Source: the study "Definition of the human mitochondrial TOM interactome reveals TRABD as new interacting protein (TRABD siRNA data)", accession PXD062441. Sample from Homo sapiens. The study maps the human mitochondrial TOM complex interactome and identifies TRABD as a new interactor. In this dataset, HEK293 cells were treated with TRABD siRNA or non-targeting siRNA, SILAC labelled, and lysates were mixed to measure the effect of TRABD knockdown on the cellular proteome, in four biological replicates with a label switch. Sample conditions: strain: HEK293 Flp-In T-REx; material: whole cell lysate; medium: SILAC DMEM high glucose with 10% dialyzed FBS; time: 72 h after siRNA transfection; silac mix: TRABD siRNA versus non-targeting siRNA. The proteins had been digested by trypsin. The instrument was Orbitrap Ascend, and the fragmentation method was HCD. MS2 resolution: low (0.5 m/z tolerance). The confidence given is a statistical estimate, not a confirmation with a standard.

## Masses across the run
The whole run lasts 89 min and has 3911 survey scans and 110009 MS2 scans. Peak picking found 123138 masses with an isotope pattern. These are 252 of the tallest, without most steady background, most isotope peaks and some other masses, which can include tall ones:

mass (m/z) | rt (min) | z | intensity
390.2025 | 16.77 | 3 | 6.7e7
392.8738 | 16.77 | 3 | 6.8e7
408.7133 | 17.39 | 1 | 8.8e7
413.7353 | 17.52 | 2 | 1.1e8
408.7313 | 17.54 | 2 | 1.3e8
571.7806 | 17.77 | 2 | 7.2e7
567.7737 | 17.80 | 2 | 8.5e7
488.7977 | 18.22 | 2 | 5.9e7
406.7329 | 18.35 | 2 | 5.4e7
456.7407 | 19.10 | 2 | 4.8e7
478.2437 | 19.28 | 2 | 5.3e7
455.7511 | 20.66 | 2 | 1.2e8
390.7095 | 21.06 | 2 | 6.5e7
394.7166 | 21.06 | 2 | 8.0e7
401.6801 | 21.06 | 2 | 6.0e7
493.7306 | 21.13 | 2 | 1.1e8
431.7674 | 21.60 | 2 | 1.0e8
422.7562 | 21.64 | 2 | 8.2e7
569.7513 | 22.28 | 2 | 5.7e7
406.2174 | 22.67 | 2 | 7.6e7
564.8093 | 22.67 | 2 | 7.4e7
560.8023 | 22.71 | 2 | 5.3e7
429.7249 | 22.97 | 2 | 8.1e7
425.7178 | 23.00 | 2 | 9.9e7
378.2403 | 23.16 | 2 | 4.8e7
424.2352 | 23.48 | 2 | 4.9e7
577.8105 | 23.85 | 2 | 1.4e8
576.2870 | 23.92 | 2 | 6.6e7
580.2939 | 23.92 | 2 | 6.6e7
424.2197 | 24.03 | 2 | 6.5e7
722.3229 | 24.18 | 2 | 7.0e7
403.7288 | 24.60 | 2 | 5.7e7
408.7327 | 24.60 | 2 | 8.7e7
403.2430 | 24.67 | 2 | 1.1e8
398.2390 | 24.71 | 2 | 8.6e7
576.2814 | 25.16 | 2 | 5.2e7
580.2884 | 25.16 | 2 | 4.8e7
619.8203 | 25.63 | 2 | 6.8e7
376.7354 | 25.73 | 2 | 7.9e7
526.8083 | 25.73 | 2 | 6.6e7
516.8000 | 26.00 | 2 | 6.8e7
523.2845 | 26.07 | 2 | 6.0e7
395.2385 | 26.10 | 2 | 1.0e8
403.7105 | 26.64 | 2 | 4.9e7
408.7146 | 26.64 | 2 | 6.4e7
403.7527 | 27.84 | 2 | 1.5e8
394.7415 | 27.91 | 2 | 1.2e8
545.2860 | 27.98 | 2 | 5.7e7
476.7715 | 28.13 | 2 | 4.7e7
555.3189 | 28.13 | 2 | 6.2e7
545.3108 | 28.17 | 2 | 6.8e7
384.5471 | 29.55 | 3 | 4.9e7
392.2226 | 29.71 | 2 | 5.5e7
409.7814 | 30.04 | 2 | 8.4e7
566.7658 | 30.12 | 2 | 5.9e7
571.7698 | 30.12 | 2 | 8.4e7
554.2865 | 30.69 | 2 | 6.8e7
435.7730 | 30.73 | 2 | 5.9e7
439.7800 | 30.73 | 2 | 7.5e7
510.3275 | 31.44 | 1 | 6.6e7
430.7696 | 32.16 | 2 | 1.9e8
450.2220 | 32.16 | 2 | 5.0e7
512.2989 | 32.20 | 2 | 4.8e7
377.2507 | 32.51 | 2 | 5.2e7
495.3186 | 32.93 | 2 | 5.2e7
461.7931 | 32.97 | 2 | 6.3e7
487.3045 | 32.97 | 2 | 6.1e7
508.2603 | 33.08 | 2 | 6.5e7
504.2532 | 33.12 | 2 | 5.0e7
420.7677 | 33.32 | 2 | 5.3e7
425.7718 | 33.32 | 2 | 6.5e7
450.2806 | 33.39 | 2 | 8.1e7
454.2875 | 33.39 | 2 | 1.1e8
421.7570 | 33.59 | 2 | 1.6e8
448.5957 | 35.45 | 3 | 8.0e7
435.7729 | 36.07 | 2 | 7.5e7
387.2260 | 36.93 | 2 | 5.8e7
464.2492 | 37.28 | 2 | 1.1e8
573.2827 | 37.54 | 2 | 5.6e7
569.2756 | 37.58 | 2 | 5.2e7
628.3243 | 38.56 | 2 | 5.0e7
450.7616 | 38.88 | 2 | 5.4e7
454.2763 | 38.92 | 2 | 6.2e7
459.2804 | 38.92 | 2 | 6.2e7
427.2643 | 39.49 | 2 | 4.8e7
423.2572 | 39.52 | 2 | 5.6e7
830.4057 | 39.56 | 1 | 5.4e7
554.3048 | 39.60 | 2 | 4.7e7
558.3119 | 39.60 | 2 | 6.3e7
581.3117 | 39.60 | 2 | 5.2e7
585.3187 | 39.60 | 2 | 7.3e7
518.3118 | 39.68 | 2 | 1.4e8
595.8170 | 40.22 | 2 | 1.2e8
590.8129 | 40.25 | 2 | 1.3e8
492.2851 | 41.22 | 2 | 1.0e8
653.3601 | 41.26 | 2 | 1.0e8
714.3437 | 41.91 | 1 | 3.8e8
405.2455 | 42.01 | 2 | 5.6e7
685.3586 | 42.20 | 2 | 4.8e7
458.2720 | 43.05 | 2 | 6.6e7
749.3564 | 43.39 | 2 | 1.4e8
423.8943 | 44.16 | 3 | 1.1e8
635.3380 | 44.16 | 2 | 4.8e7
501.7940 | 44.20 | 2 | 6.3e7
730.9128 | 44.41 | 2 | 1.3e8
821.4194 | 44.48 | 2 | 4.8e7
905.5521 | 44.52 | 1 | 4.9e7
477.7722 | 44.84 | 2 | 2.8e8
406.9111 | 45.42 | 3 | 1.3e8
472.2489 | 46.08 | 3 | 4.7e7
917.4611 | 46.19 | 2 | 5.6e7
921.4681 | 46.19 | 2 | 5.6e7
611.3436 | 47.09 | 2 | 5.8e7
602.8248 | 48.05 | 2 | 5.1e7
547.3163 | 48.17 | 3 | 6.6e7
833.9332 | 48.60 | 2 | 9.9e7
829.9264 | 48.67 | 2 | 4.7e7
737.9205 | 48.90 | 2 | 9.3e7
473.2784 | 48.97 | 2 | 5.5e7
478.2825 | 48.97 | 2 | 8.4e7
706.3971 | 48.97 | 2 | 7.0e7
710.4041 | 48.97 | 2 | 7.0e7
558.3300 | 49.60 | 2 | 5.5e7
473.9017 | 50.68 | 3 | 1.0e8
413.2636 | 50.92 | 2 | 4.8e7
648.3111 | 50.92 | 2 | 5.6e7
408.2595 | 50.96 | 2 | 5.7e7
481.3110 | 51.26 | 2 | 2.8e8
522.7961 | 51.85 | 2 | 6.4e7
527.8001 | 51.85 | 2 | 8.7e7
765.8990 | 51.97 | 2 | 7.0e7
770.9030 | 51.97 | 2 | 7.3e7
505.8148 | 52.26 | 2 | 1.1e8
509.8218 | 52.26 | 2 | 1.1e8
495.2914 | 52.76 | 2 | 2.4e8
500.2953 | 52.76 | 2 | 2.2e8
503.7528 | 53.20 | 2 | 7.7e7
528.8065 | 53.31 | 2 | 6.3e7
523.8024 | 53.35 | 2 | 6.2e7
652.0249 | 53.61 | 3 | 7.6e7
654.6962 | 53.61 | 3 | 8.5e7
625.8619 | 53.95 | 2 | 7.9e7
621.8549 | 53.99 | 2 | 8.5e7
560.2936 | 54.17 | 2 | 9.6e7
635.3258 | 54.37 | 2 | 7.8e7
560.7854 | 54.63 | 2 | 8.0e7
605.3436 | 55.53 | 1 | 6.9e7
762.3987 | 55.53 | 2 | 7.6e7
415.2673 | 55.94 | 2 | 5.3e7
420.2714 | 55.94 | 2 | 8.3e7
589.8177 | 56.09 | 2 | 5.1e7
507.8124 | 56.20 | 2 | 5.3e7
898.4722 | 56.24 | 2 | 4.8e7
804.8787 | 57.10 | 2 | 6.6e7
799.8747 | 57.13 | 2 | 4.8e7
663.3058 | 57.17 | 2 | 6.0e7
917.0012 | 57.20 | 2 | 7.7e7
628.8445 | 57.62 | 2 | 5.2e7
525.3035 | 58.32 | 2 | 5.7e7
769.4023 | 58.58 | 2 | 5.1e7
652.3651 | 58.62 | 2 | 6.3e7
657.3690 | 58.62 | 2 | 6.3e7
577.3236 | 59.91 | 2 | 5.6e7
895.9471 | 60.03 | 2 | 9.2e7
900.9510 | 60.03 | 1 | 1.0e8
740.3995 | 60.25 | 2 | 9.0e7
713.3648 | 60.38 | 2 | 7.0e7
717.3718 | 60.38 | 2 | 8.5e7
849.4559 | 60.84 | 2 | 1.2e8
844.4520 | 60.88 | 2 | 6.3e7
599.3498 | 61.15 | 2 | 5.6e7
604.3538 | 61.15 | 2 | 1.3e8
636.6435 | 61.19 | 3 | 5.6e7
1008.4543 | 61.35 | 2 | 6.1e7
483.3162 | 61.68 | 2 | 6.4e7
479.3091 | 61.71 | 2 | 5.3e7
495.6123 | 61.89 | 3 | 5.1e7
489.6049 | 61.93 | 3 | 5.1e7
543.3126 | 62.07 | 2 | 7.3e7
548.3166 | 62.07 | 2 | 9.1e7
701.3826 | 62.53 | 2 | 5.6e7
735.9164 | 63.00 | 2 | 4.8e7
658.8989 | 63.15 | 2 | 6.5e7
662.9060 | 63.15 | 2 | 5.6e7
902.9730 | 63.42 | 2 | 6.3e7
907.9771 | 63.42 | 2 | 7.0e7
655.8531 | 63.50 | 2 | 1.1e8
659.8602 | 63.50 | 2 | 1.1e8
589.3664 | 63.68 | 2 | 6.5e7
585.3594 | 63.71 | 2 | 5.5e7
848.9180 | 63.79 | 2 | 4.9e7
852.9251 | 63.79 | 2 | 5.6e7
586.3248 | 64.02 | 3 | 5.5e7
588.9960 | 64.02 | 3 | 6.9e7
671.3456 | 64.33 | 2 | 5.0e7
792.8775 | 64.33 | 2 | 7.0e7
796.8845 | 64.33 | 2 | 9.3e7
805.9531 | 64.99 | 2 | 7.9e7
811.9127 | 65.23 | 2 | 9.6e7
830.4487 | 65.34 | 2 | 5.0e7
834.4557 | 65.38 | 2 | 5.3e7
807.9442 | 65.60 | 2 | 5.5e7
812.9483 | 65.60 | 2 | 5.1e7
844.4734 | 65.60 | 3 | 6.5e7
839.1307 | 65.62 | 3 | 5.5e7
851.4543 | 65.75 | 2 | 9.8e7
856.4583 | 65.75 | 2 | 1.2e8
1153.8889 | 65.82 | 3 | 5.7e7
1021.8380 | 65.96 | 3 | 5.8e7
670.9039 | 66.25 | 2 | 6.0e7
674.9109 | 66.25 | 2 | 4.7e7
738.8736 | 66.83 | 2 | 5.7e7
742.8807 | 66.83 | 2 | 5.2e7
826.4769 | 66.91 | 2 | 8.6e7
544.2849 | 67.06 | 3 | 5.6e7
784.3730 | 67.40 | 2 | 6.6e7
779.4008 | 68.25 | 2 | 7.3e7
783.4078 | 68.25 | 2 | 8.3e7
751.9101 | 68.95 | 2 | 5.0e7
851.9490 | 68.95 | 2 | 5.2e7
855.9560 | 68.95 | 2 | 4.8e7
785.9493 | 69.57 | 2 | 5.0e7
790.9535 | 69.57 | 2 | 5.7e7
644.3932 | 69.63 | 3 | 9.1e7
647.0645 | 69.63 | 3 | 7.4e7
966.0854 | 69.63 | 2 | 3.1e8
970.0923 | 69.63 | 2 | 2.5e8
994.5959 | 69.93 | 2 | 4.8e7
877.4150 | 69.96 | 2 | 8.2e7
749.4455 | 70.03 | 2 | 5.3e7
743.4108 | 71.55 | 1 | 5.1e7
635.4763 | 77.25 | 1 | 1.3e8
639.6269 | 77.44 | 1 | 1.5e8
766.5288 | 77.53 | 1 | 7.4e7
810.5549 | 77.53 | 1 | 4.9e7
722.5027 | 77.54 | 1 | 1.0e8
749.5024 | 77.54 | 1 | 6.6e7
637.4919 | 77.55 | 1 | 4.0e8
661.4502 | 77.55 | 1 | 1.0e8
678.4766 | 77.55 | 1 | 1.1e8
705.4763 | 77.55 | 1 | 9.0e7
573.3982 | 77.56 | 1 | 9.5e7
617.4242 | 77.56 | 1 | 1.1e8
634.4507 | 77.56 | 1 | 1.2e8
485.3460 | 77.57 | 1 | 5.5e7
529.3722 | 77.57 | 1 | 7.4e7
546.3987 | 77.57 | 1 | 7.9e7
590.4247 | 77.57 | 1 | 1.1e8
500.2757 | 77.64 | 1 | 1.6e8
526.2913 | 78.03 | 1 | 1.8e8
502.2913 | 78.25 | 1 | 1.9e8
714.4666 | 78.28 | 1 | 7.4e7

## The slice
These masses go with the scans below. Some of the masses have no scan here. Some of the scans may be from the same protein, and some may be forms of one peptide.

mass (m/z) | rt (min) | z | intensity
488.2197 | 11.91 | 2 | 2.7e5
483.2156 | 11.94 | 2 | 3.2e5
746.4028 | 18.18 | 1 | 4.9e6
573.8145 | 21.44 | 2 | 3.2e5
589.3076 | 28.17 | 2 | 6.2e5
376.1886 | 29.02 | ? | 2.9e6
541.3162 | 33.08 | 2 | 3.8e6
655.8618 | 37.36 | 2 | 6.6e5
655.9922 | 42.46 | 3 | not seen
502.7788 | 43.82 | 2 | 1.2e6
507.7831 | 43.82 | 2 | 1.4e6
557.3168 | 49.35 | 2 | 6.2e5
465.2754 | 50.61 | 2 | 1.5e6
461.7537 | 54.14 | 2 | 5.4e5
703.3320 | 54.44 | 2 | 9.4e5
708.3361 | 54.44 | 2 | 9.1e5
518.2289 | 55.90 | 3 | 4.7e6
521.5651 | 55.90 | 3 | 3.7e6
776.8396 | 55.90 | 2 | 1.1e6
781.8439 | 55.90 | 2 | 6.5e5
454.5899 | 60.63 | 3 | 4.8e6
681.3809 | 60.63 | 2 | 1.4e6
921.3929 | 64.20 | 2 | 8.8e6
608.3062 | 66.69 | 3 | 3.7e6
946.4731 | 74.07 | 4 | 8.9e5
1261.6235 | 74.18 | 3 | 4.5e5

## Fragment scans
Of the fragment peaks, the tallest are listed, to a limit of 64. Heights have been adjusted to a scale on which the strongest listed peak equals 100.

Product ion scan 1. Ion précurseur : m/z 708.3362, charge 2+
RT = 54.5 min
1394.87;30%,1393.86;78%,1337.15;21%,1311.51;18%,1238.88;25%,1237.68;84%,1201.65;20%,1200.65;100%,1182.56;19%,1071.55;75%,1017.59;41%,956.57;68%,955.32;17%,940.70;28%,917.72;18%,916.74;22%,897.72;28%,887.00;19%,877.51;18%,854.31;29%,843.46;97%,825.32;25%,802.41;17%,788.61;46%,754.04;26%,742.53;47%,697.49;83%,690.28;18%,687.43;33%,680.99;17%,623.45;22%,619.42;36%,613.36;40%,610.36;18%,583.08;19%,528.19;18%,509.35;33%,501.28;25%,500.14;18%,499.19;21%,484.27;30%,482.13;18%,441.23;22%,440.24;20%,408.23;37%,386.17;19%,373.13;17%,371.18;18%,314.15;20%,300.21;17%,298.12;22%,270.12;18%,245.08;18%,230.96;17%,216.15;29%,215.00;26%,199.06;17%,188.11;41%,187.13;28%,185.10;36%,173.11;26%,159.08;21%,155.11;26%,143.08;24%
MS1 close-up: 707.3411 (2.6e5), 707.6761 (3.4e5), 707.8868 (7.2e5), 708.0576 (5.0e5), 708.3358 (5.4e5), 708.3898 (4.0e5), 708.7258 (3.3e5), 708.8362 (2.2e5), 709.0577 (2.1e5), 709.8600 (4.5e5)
What it could be:
#1 NTEDLTEEWLR(+10)	secure
Assignments:
immonium W	159.08
y1	185.10
a2	188.11
b2-NH3	199.06
b2	216.15
y2	298.12
y3	484.27
y4	613.36
y5	742.53
y6	843.46
y7	956.57
y8	1071.55
y9-H2O	1182.56
y9	1200.65
y9+i	1201.65

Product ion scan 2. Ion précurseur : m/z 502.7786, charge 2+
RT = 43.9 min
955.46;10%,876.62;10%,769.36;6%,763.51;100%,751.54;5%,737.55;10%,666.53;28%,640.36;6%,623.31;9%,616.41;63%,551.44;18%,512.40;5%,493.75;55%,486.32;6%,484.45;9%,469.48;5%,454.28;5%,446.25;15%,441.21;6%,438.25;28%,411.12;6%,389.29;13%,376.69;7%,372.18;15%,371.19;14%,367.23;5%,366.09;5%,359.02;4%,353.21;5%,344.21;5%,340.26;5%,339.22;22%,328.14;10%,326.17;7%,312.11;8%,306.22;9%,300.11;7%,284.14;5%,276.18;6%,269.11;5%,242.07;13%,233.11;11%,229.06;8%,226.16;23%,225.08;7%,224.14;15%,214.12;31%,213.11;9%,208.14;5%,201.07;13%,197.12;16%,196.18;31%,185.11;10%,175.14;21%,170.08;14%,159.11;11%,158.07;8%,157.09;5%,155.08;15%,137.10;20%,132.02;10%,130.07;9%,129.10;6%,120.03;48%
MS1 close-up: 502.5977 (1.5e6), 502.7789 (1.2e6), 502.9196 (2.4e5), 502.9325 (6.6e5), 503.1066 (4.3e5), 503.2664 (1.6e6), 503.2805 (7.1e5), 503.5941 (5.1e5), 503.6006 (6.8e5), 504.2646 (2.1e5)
What it could be:
#1 QLFLGGVDR	secure
Assignments:
immonium F	120.03
y1-H2O	157.09
y1-NH3	158.07
y1	175.14
a2	214.12
b2	242.07
b3-H2O or y3-H2O	371.19
b3-NH3 or y3-NH3	372.18
y3 or b3	389.29
y4	446.25
b4-H2O	484.45
y5-NH3	486.32
parent-H2O^2	493.75
y6	616.41
y7	763.51
y8	876.62

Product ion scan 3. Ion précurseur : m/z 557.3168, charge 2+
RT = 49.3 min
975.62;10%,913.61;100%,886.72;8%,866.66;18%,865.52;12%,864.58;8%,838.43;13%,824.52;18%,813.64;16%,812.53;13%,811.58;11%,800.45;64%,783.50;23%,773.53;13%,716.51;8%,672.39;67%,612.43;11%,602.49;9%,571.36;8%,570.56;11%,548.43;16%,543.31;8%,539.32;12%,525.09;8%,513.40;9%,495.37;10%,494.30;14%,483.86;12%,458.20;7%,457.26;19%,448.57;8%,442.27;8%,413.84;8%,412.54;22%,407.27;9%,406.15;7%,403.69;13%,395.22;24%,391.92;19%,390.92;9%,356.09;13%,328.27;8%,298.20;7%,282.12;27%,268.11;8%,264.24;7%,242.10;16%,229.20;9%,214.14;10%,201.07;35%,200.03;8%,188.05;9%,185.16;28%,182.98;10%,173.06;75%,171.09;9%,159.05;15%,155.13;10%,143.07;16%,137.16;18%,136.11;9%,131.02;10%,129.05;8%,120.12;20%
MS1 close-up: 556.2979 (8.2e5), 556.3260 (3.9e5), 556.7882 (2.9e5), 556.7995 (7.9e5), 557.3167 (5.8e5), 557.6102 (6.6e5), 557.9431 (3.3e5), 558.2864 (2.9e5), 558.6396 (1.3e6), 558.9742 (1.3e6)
What it could be:
#1 TVLQNYLPR(+10)	secure
Assignments:
immonium Y	136.11
a2	173.06
b2-H2O	182.98
y1	185.16
b2	201.07
y2-H2O	264.24
y2	282.12
y3	395.22
b4	442.27
y7^2	457.26
b5-NH3	539.32
parent-H2O^2	548.43
y5	672.39
y6	800.45
y7	913.61

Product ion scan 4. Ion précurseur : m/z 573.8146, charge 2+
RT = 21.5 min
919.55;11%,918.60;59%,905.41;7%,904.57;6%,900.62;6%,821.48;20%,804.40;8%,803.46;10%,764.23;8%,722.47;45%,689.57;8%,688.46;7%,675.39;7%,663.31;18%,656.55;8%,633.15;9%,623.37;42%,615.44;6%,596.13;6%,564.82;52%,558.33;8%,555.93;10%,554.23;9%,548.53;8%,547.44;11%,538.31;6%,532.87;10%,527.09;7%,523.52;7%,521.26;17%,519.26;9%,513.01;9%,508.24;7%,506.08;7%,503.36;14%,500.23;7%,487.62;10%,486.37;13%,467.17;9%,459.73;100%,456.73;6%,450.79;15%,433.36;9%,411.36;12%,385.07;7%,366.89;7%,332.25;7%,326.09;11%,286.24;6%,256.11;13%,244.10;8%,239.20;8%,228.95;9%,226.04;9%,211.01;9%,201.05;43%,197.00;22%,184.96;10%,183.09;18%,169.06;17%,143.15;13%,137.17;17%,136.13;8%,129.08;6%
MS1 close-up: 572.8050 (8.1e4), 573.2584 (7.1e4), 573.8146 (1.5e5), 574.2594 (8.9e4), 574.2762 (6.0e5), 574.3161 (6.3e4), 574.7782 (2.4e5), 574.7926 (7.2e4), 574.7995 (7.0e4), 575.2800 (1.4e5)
What it could be:
#1 EVPVVHTETK(+8)	secure
Assignments:
y1-H2O	137.17
a2	201.05
y2-NH3	239.20
y2	256.11
b3	326.09
y7^2	411.36
y8^2	459.73
y4	486.37
parent-H2O^2	564.82
y5	623.37
y6	722.47
y7-H2O	803.46
y7	821.48
y8-H2O	900.62
y8	918.60
y8+i	919.55

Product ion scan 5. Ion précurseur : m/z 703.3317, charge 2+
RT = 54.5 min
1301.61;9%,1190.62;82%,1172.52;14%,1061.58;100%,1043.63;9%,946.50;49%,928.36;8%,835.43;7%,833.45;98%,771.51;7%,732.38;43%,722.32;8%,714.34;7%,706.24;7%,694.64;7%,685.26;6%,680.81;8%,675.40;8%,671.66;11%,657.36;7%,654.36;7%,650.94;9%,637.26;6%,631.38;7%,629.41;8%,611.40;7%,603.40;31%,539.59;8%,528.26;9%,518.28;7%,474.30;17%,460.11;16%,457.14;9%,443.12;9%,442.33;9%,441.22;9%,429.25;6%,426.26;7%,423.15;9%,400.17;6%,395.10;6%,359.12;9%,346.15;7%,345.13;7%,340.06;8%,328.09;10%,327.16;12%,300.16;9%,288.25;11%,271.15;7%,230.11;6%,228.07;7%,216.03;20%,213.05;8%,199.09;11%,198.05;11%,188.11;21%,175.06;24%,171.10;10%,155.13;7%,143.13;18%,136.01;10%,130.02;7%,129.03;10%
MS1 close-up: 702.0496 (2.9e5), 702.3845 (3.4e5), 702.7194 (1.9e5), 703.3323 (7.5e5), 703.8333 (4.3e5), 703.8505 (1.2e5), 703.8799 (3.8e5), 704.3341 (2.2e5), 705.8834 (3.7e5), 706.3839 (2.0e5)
Compared with scan 1, this peptide measures about 10.01 Da lighter. Recurring here: that scan's b2. Moved by the same mass: that scan's y1 to 175.06, y2 to 288.25, y3 to 474.30, y4 to 603.40, y5 to 732.38.
What it could be:
#1 NTEDLTEEWLR	secure
Assignments:
y1	175.06
a2	188.11
b2-H2O	198.05
b2	216.03
y2-NH3	271.15
y2	288.25
b3-H2O	327.16
b3	345.13
b4	460.11
y3	474.30
y4	603.40
b6-NH3	657.36
y5-H2O	714.34
y5	732.38
y6	833.45
y7	946.50
y8	1061.58
y9-H2O	1172.52
y9	1190.62

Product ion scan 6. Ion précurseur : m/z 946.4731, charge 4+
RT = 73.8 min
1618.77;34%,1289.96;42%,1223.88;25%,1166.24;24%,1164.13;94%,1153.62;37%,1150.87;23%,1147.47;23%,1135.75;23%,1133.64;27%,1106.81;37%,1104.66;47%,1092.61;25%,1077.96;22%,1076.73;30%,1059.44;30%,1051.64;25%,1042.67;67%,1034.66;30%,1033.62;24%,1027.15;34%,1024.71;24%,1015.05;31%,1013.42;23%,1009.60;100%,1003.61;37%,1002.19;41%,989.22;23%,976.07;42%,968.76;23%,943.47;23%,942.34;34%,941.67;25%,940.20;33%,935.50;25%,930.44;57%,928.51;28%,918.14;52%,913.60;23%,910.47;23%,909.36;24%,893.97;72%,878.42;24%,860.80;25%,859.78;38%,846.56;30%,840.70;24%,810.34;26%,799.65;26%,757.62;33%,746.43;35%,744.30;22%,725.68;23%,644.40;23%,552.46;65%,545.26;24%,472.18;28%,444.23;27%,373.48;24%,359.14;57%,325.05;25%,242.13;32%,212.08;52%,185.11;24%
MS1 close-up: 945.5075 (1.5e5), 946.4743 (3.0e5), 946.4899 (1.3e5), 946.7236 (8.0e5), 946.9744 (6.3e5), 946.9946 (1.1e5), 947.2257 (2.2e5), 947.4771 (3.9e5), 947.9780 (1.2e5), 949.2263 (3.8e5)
What it could be:
#1 IPNFWVTTFVNHPQVSALLGEEDEEALH(cam)YLTR	probable
Assignments:
b4	472.18
y4	552.46
y19^3	744.30
y5	746.43
b6	757.62
y13^2	810.34
b7-H2O	840.70
y6	859.78
y6+i	860.80
y7-NH3	913.60
y7	930.44
b8-H2O	941.67
y25^3	976.07
y17^2	1002.19
y26^3	1009.60
y18^2	1051.64
y8	1059.44
y28^3	1104.66
b9	1106.81
y20^2	1164.13
y21-H2O^2	1223.88
y22^2	1289.96
y13	1618.77

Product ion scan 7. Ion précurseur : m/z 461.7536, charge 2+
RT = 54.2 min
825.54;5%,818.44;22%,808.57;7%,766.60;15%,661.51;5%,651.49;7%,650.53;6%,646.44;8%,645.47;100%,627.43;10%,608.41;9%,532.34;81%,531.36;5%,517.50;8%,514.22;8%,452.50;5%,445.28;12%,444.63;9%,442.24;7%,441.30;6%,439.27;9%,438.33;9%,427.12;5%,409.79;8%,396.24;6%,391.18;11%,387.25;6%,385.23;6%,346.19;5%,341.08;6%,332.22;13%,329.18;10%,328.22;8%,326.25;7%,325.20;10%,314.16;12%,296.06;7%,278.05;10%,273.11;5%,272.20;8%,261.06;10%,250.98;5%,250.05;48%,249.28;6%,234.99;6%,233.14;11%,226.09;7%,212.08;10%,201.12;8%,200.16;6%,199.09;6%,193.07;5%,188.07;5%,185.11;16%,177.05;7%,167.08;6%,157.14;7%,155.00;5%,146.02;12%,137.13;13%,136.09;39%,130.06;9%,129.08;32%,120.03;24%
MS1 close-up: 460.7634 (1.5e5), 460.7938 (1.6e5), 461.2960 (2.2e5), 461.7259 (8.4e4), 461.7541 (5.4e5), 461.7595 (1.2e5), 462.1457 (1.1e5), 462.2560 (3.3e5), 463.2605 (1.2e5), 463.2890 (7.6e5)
What it could be:
#1 NYLSIFR(+10)	secure
Assignments:
immonium F	120.03
immonium Y	136.09
y1-H2O	167.08
y1	185.11
a2	250.05
b2-NH3	261.06
b2	278.05
y2-H2O	314.16
y2	332.22
b3	391.18
y3	445.28
y4	532.34
y5-H2O	627.43
y5	645.47
y5+i	646.44
y6	808.57

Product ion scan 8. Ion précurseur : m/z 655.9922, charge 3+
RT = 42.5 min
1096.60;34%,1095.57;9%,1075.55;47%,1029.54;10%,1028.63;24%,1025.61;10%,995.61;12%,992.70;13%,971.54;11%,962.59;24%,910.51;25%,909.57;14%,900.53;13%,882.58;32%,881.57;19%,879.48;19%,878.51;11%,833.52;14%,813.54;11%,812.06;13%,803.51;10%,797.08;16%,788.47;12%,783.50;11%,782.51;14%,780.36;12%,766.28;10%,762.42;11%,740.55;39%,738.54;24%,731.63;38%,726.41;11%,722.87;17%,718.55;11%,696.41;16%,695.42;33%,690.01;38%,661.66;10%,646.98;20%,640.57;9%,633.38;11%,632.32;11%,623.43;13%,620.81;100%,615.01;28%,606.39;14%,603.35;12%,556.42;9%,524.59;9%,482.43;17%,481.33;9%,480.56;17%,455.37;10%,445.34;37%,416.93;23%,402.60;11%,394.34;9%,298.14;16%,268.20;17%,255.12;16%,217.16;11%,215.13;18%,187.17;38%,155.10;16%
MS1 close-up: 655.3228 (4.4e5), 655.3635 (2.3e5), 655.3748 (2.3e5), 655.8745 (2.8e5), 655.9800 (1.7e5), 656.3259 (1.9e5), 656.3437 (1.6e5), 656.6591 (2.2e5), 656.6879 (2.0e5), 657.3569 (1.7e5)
What it could be:
#1 KSSGAGGGSGSGGSGSGGLIGLMK	probable
Assignments:
b18^2	646.98
y7	731.63
y8	788.47
b11	833.52
b23^2 or y23-H2O^2	910.51

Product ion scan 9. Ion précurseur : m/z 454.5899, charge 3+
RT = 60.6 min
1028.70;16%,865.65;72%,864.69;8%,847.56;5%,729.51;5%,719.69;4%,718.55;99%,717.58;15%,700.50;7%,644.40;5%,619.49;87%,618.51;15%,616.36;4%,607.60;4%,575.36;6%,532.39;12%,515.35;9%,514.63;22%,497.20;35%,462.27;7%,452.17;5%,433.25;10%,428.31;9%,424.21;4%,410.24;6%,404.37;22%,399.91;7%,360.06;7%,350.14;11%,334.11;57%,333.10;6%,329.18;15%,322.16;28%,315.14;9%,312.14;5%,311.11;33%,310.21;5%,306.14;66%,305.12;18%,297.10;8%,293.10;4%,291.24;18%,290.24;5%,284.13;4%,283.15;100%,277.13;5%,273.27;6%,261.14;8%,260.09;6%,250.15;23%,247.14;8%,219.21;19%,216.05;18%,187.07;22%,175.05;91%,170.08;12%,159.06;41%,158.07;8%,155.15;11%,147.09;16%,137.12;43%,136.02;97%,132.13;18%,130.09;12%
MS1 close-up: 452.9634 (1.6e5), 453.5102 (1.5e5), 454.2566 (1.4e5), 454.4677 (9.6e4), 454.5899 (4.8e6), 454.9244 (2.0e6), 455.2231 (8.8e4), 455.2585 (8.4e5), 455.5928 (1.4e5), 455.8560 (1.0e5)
What it could be:
#1 FWYFVSQLK(+8)K(+8)	secure
Assignments:
immonium Y	136.02
y1	155.15
immonium W	159.06
y2-H2O	273.27
y2	291.24
a2	306.14
y5^2	310.21
b2	334.11
y6^2	360.06
y3	404.37
y7^2	433.25
b3	497.20
y4	532.39
a4	616.36
y5	619.49
b4	644.40
y6-H2O	700.50
y6	718.55
y6+i	719.69
y7-H2O	847.56
y7	865.65
y8	1028.70

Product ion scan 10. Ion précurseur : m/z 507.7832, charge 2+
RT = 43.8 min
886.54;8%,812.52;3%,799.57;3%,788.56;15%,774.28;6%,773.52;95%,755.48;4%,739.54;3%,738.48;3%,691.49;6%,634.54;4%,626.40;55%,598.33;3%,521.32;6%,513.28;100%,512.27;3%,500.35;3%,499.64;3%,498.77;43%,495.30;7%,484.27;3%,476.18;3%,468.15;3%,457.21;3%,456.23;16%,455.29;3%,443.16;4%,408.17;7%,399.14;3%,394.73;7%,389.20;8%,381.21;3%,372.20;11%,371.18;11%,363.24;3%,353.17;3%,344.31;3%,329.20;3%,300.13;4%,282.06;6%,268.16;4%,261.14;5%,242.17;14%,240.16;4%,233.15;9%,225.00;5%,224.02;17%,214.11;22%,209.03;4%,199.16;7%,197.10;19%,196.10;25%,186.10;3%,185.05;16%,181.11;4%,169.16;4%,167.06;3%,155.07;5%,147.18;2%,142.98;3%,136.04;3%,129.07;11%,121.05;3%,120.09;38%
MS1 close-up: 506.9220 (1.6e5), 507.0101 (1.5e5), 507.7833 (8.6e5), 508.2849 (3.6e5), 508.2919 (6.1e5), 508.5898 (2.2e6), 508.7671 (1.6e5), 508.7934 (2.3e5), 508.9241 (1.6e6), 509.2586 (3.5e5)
Compared with scan 2, this peptide measures about 10.01 Da heavier. The peaks in common include that scan's b2. Moved by the same mass: scan 2's y1 to 185.05, y4 to 456.23, y6 to 626.40, y7 to 773.52, y8 to 886.54.
What it could be:
#1 QLFLGGVDR(+10)	secure
Assignments:
immonium F	120.09
y1	185.05
a2	214.11
b2-H2O	224.02
b2	242.17
y2	300.13
b3-H2O	371.18
b3-NH3	372.20
y3-H2O	381.21
b3	389.20
y3	399.14
y4	456.23
y4+i	457.21
b4-H2O	484.27
y5-H2O	495.30
parent-H2O^2	498.77
y5	513.28
b6-H2O	598.33
y6	626.40
y7-H2O	755.48
y7	773.52
b8-H2O	812.52
y8	886.54

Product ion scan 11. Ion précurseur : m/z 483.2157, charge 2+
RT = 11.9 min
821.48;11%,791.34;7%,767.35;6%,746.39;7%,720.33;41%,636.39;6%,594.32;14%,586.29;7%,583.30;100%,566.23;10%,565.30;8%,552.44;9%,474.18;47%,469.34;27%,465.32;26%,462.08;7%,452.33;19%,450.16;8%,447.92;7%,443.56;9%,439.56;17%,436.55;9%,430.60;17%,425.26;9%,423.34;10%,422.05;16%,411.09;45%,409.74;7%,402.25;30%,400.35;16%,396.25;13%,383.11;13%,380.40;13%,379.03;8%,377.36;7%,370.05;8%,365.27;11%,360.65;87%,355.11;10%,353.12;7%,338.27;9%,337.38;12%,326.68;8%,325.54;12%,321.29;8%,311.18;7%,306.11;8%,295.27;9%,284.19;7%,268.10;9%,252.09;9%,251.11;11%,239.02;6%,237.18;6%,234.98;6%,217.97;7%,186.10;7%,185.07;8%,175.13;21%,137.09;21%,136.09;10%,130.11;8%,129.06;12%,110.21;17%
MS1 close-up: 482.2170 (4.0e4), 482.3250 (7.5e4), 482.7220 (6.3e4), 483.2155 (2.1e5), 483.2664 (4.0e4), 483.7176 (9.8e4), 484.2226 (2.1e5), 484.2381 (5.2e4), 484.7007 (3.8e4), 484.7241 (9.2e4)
What it could be:
#1 SGTHNMYR	secure
Assignments:
immonium H	110.21
immonium Y	136.09
y1	175.13
y5^2	360.65
b4-H2O	365.27
b4	383.11
y6^2	411.09
y3	469.34
parent-H2O^2	474.18
y4-H2O	565.30
y4-NH3	566.23
y4	583.30
y5	720.33
b7	791.34
y6	821.48

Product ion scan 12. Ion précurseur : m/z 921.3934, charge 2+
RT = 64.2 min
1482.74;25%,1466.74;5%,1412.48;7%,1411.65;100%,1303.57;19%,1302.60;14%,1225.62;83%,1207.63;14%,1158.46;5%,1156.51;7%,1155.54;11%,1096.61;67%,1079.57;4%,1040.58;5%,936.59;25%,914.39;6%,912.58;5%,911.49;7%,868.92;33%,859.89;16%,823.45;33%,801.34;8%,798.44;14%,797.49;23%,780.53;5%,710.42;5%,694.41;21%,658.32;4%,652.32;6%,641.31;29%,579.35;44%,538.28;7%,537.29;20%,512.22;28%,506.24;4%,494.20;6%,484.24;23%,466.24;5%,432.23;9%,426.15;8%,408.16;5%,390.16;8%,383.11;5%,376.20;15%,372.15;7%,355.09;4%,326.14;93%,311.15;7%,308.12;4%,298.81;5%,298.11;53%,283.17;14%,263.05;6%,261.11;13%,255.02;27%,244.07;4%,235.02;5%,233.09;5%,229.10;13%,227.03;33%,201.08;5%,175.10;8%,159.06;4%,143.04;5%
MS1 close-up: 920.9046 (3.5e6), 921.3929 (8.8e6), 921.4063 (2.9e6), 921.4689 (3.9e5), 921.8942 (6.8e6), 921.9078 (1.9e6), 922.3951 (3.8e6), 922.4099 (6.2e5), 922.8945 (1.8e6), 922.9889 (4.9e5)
What it could be:
#1 IDFYFDEN(deam)PYFENK	uncertain
Assignments:
a2	201.08
b2	229.10
y2-NH3	244.07
y2	261.11
y3-H2O	372.15
b3	376.20
y3	390.16
y8-H2O^2	512.22
y4	537.29
y4+i	538.28
y10^2	652.32
a5	658.32
y6	797.49
y6+i	798.44
b6	801.34
y10	1303.57
y11	1466.74

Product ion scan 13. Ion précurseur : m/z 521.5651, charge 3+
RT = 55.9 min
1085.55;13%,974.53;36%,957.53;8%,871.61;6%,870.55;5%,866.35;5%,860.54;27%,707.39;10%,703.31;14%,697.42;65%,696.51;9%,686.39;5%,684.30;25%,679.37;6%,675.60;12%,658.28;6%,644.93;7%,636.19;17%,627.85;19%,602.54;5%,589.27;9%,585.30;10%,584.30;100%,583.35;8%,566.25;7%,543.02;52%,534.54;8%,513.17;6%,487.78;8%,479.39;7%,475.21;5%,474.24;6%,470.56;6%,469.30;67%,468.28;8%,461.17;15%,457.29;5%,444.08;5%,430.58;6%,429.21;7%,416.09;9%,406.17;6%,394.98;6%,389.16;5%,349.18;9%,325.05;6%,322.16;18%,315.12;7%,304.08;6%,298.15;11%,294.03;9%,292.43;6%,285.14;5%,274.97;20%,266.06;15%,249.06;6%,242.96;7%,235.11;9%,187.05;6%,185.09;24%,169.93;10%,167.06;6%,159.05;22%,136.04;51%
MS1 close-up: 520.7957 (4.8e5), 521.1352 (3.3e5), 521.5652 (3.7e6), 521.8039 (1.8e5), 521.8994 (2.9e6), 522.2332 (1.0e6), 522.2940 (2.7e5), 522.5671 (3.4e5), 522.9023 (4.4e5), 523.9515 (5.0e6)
What it could be:
#1 NC(cam)WQNYLDFHR(+10)	secure
Assignments:
immonium Y	136.04
immonium W	159.05
y1	185.09
y3^2	235.11
y2	322.16
y5^2	349.18
b3-NH3	444.08
b3	461.17
y3	469.30
y7^2	487.78
y8-H2O^2	543.02
y4-H2O	566.25
y4	584.30
y4+i	585.30
b4	589.27
y9^2	644.93
y5-H2O	679.37
y5	697.42
b5	703.31
y6	860.54
b6	866.35
y7-NH3	957.53
y7	974.53
y8-NH3	1085.55

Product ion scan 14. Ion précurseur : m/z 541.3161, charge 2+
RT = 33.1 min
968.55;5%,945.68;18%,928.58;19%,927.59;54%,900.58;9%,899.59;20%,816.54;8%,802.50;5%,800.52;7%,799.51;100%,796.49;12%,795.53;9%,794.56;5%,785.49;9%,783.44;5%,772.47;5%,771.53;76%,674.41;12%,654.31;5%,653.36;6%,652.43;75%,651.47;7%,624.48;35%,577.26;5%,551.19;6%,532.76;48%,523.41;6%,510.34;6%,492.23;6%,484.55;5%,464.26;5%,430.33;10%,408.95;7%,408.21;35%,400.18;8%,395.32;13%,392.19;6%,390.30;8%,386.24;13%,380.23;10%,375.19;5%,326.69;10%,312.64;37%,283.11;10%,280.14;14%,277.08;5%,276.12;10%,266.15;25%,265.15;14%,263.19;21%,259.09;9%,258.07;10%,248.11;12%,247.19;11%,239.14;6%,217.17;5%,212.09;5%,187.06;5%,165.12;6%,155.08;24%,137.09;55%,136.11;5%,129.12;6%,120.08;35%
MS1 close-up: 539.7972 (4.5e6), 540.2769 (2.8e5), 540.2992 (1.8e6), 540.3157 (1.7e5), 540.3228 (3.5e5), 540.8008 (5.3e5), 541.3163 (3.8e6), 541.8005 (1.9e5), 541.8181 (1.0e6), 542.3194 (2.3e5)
What it could be:
#1 LR(+10)QPFFQK(+8)	secure
Assignments:
immonium F	120.08
y1-H2O	137.09
y1	155.08
b2-NH3	263.19
y2-H2O	265.15
y2-NH3	266.15
b2	280.14
y2	283.11
b5^2	326.69
a3	380.23
b3-H2O	390.30
b3	408.21
y3	430.33
parent-H2O^2	532.76
y4	577.26
b5	652.43
b5+i	653.36
y5	674.41
y6-NH3	785.49
b6	799.51
b6+i	800.52
y6	802.50
a7	899.59
b7	927.59
b7+i	928.58
y7	968.55

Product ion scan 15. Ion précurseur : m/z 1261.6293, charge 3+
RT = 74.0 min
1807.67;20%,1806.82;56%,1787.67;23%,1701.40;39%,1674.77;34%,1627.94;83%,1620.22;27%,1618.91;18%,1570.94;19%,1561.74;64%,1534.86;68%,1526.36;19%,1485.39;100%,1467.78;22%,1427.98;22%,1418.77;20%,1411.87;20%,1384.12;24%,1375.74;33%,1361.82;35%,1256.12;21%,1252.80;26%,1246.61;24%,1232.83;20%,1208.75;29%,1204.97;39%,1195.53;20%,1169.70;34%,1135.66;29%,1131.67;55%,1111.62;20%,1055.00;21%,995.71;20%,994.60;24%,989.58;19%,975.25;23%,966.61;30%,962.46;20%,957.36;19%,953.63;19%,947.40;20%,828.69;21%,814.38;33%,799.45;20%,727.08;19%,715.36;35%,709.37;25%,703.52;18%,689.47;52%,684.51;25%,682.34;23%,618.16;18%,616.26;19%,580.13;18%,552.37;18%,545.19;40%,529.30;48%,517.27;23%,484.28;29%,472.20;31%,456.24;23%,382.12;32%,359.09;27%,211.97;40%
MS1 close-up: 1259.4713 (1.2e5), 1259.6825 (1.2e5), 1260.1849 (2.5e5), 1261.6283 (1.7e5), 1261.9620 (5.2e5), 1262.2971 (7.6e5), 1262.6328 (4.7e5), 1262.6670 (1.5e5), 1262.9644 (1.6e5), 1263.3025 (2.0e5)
What it could be:
#1 (cam)-IPNFWVTTFVNHPQVSALLGEEDEEALHYLTR	outside chance
Assignments:
b3	382.12
b4	529.30
y4	552.37
y5	689.47
b5	715.36
b6	814.38
b17-H2O^2	989.58
b18^2	1055.00
b19^2	1111.62
y9	1131.67
y20^2 or a9	1135.66
b21^2 or y31^3	1204.97
y10	1246.61
y11	1375.74
y24^2	1384.12
y26^2	1485.39
y27^2	1534.86
y13	1561.74
y28-H2O^2	1618.91
y28^2	1627.94
y14	1674.77
y29^2	1701.40
y15	1787.67
y31^2	1806.82

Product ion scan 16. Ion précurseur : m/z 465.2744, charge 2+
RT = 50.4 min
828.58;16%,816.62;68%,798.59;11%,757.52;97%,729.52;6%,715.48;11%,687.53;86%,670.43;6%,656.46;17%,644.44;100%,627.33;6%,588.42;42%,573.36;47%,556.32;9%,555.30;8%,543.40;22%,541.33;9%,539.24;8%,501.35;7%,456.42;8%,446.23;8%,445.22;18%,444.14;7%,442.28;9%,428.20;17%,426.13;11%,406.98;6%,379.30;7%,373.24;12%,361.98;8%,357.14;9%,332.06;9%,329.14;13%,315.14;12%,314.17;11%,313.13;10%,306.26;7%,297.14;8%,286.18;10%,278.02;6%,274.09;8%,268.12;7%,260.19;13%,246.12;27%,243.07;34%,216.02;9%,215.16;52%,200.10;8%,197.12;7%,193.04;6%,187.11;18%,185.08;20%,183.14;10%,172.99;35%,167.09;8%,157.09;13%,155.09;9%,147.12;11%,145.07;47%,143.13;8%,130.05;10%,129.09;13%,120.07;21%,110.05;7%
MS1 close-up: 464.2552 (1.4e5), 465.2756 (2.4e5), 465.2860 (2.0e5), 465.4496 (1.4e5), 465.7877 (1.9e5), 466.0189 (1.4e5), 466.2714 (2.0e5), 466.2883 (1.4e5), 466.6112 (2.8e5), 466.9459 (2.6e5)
What it could be:
#1 TALAQIFR(+10)	secure
Assignments:
immonium F	120.07
a2	145.07
b2-H2O	155.09
y1-H2O	167.09
b2	172.99
y1	185.08
b3-H2O	268.12
b3	286.18
y2-H2O	314.17
y2-NH3	315.14
y2	332.06
b4	357.14
y6^2	379.30
y3-NH3	428.20
y3	445.22
parent-H2O^2	456.42
y4-NH3	556.32
y4	573.36
y5-NH3	627.33
y5	644.44
y6	757.52
y7	828.58

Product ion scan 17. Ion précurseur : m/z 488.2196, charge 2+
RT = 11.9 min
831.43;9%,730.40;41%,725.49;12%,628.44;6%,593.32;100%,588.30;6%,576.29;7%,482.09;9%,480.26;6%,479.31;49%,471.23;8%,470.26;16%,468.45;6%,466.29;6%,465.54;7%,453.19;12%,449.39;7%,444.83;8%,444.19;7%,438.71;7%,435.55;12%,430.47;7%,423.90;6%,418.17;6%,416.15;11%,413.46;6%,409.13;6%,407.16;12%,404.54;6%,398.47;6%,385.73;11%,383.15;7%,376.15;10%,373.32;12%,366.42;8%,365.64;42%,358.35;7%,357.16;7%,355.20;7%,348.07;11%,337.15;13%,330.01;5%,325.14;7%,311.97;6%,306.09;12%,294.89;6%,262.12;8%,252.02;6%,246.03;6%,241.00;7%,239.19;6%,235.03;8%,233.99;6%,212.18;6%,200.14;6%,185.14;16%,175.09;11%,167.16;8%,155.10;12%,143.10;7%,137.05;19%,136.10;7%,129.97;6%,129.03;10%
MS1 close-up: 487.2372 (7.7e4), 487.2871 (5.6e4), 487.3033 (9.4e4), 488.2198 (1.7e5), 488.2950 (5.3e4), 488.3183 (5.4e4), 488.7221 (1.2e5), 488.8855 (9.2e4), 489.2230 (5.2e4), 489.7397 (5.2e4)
Relative to scan 11, this peptide measures about 10.01 Da heavier. The peaks in common include scan 11's b4. Moved by the same mass, divided by the ion's charge: that scan's y1 to 185.14, y4 to 593.32, y5 to 730.40, y5^2 to 365.64, y6 to 831.43.
What it could be:
#1 SGTHNMYR(+10)	secure
Assignments:
immonium Y	136.10
y1-H2O	167.16
y1	185.14
a4	355.20
y5^2	365.64
b4	383.15
y6^2	416.15
y7^2	444.83
y4-NH3	576.29
y4	593.32
b6	628.44
y5	730.40
y6	831.43

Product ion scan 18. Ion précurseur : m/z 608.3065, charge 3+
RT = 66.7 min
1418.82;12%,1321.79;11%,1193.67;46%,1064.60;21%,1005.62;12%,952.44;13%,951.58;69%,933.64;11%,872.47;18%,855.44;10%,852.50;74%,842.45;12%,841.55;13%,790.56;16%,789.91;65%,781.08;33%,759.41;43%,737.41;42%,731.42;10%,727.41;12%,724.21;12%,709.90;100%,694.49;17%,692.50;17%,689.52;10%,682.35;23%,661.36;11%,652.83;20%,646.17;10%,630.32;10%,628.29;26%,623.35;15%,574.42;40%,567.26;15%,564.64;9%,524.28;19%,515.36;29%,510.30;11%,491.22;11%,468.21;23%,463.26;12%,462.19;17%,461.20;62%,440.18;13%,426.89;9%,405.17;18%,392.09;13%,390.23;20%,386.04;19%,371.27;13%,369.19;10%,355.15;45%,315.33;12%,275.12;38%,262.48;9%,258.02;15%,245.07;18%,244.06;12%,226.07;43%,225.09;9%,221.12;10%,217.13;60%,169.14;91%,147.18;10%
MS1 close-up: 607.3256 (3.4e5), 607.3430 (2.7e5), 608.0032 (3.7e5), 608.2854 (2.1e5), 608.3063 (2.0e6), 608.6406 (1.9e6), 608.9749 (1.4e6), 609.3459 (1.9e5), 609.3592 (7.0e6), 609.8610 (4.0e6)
What it could be:
#1 LMC(cam)PQEIVDYIADKK	secure
Assignments:
y1	147.18
a2	217.13
b2	245.07
y2	275.12
y6^2	369.19
y3	390.23
b3	405.17
y7^2	426.89
y4	461.20
y4+i	462.19
y5	574.42
b5	630.32
y11^2	661.36
y12^2	709.90
y6	737.41
b6	759.41
y13-H2O^2	781.08
y13^2	789.91
y7	852.50
y14^2	855.44
b7	872.47
y8	951.58
y8+i	952.44
y9	1064.60
y10	1193.67
y11	1321.79
y12	1418.82

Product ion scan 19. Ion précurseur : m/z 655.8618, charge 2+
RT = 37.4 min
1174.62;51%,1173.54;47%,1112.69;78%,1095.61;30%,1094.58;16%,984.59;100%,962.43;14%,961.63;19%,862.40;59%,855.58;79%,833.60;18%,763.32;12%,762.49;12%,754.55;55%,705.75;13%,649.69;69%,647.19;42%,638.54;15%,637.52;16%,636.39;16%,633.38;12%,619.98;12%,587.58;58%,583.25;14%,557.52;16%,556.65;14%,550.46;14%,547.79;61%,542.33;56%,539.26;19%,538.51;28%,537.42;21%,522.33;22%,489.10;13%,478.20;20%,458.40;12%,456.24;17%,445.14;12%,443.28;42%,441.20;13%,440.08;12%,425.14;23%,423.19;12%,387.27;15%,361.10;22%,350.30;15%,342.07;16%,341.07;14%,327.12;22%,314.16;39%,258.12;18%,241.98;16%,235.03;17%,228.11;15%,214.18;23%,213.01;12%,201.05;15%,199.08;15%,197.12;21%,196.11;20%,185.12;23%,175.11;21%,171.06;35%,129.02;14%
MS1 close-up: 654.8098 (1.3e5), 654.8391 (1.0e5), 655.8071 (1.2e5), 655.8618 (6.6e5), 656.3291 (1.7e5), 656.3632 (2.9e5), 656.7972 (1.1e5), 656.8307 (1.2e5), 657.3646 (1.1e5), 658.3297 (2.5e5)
What it could be:
#1 VVQETVLVEER(+10)	secure
Assignments:
a2	171.06
y1	185.12
b2	199.08
y2	314.16
b3	327.12
y3	443.28
b4	456.24
b5-H2O	539.26
y4	542.33
parent-H2O^2	647.19
y6	754.55
y7	855.58
y8	984.59
y9-H2O	1094.58
y9-NH3	1095.61
y9	1112.69

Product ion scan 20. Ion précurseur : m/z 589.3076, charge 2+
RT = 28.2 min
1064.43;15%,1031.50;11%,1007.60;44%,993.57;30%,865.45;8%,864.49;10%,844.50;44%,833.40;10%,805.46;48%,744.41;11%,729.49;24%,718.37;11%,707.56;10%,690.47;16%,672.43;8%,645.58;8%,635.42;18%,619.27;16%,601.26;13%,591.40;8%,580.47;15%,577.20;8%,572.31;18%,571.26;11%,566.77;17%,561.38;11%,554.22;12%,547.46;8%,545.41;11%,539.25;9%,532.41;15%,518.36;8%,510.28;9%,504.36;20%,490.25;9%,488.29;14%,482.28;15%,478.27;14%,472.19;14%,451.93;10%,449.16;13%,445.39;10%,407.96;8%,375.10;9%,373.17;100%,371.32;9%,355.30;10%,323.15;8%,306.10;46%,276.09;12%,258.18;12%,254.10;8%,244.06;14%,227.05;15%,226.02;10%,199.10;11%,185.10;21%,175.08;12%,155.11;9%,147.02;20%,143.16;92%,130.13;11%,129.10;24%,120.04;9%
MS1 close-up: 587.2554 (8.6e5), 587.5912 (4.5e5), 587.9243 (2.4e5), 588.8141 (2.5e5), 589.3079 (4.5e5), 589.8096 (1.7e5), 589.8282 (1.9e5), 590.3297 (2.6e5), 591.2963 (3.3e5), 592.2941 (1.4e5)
What it could be:
#1 (cam)-LYDKIDPEK	favoured
Assignments:
a1	143.16
y1	147.02
y2-H2O	258.18
y2	276.09
a2	306.10
y3	373.17
b3	449.16
y4	488.29
y8^2	504.36
parent-H2O^2	580.47
y5	601.26
b5-H2O	672.43
b5	690.47
y6	729.49
b6	805.46
y7	844.50
y8	1007.60
b8	1031.50

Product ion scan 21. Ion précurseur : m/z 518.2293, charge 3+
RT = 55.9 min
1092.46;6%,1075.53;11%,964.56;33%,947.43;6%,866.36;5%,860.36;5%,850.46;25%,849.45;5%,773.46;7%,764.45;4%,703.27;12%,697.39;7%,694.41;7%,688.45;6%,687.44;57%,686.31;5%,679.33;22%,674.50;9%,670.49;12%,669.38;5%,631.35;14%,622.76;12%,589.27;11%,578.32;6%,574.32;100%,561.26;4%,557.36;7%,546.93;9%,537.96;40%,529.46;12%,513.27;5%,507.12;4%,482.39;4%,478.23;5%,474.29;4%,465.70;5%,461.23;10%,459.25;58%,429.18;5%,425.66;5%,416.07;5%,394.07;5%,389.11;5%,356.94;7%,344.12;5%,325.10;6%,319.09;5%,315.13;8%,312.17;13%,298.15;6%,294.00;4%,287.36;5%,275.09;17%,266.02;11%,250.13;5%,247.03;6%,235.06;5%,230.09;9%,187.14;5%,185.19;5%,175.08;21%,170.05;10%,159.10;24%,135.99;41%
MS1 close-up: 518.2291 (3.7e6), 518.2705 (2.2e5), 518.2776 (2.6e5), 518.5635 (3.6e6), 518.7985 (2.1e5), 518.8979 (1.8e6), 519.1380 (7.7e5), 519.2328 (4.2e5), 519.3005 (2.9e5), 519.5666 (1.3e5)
Relative to scan 13, this peptide measures about 10.01 Da lighter. The peaks in common include scan 13's b3, b4, b5 and b6. Shifted by that mass: that scan's y1 to 175.08, y2 to 312.17, y3 to 459.25, y4 to 574.32, y5 to 687.44.
What it could be:
#1 NC(cam)WQNYLDFHR	secure
Assignments:
immonium Y	135.99
immonium W	159.10
y1	175.08
y5^3 or y3^2	230.09
a2	247.03
b2	275.09
y2	312.17
y3	459.25
b3	461.23
y8-H2O^2	537.96
y8^2	546.93
y4-NH3	557.36
a4	561.26
y4	574.32
b4	589.27
y5-H2O	669.38
b5-NH3	686.31
y5	687.44
y5+i	688.45
b5	703.27
y6	850.46
b6	866.36
y7-NH3	947.43
y7	964.56
y8-NH3	1075.53
y8	1092.46

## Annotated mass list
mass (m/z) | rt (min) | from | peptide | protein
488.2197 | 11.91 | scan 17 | SGTHNMYR(+10) | RPL18A
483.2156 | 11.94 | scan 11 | SGTHNMYR | RPL18A
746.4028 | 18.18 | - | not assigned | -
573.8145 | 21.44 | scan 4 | EVPVVHTETK(+8) | EPB41L3
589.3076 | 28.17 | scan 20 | (cam)-LYDKIDPEK (uncertain) | NDUFAB1, if the peptide is right
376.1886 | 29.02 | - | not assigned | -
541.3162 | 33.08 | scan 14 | LR(+10)QPFFQK(+8) | SET (or a close relative)
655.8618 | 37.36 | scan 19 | VVQETVLVEER(+10) | EPB41L3
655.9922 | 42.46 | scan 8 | KSSGAGGGSGSGGSGSGGLIGLMK | CBL
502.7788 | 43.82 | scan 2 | QLFLGGVDR | SLC25A4
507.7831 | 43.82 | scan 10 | QLFLGGVDR(+10) | SLC25A4
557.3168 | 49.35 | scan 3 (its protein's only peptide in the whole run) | TVLQNYLPR(+10) | HACL1 (rests on one peptide)
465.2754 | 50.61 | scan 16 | TALAQIFR(+10) | IFT27
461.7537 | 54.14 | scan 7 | NYLSIFR(+10) | CAPN1
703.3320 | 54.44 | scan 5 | NTEDLTEEWLR | GMFB
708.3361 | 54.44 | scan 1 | NTEDLTEEWLR(+10) | GMFB
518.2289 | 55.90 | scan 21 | NC(cam)WQNYLDFHR | COX6B1
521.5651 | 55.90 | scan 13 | NC(cam)WQNYLDFHR(+10) | COX6B1
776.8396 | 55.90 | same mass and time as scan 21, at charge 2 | NC(cam)WQNYLDFHR | COX6B1
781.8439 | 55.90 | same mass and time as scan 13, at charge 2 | NC(cam)WQNYLDFHR(+10) | COX6B1
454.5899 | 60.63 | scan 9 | FWYFVSQLK(+8)K(+8) | RPL18A
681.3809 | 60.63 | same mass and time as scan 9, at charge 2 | FWYFVSQLK(+8)K(+8) | RPL18A
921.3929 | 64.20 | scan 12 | IDFYFDEN(deam)PYFENK (uncertain) | SET (or a close relative), if the peptide is right
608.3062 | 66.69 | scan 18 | LMC(cam)PQEIVDYIADKK | NDUFAB1
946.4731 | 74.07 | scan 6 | IPNFWVTTFVNHPQVSALLGEEDEEALH(cam)YLTR | SET
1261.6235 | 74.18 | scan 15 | (cam)-IPNFWVTTFVNHPQVSALLGEEDEEALHYLTR (only a guess) | SET, if the peptide is right

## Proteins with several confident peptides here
- Scans 4 and 19: 2 peptides of Band 4.1-like protein 3 (EPB41L3, Q9Y2J2). These scans cover residues 851-861 and 974-983 of its 1087 residues.
- Scans 6 and 14: 2 peptides of Protein SET (SET, Q01105). These scans cover residues 76-83 and 91-122 of its 290 residues. 1 of the peptides could also come from a close relative. Scans 12 and 15 may belong here too.
- Scans 9, 11 and 17: 2 peptides of Large ribosomal subunit protein eL20 (RPL18A, Q02543). These scans cover residues 44-53 and 88-95 of its 176 residues.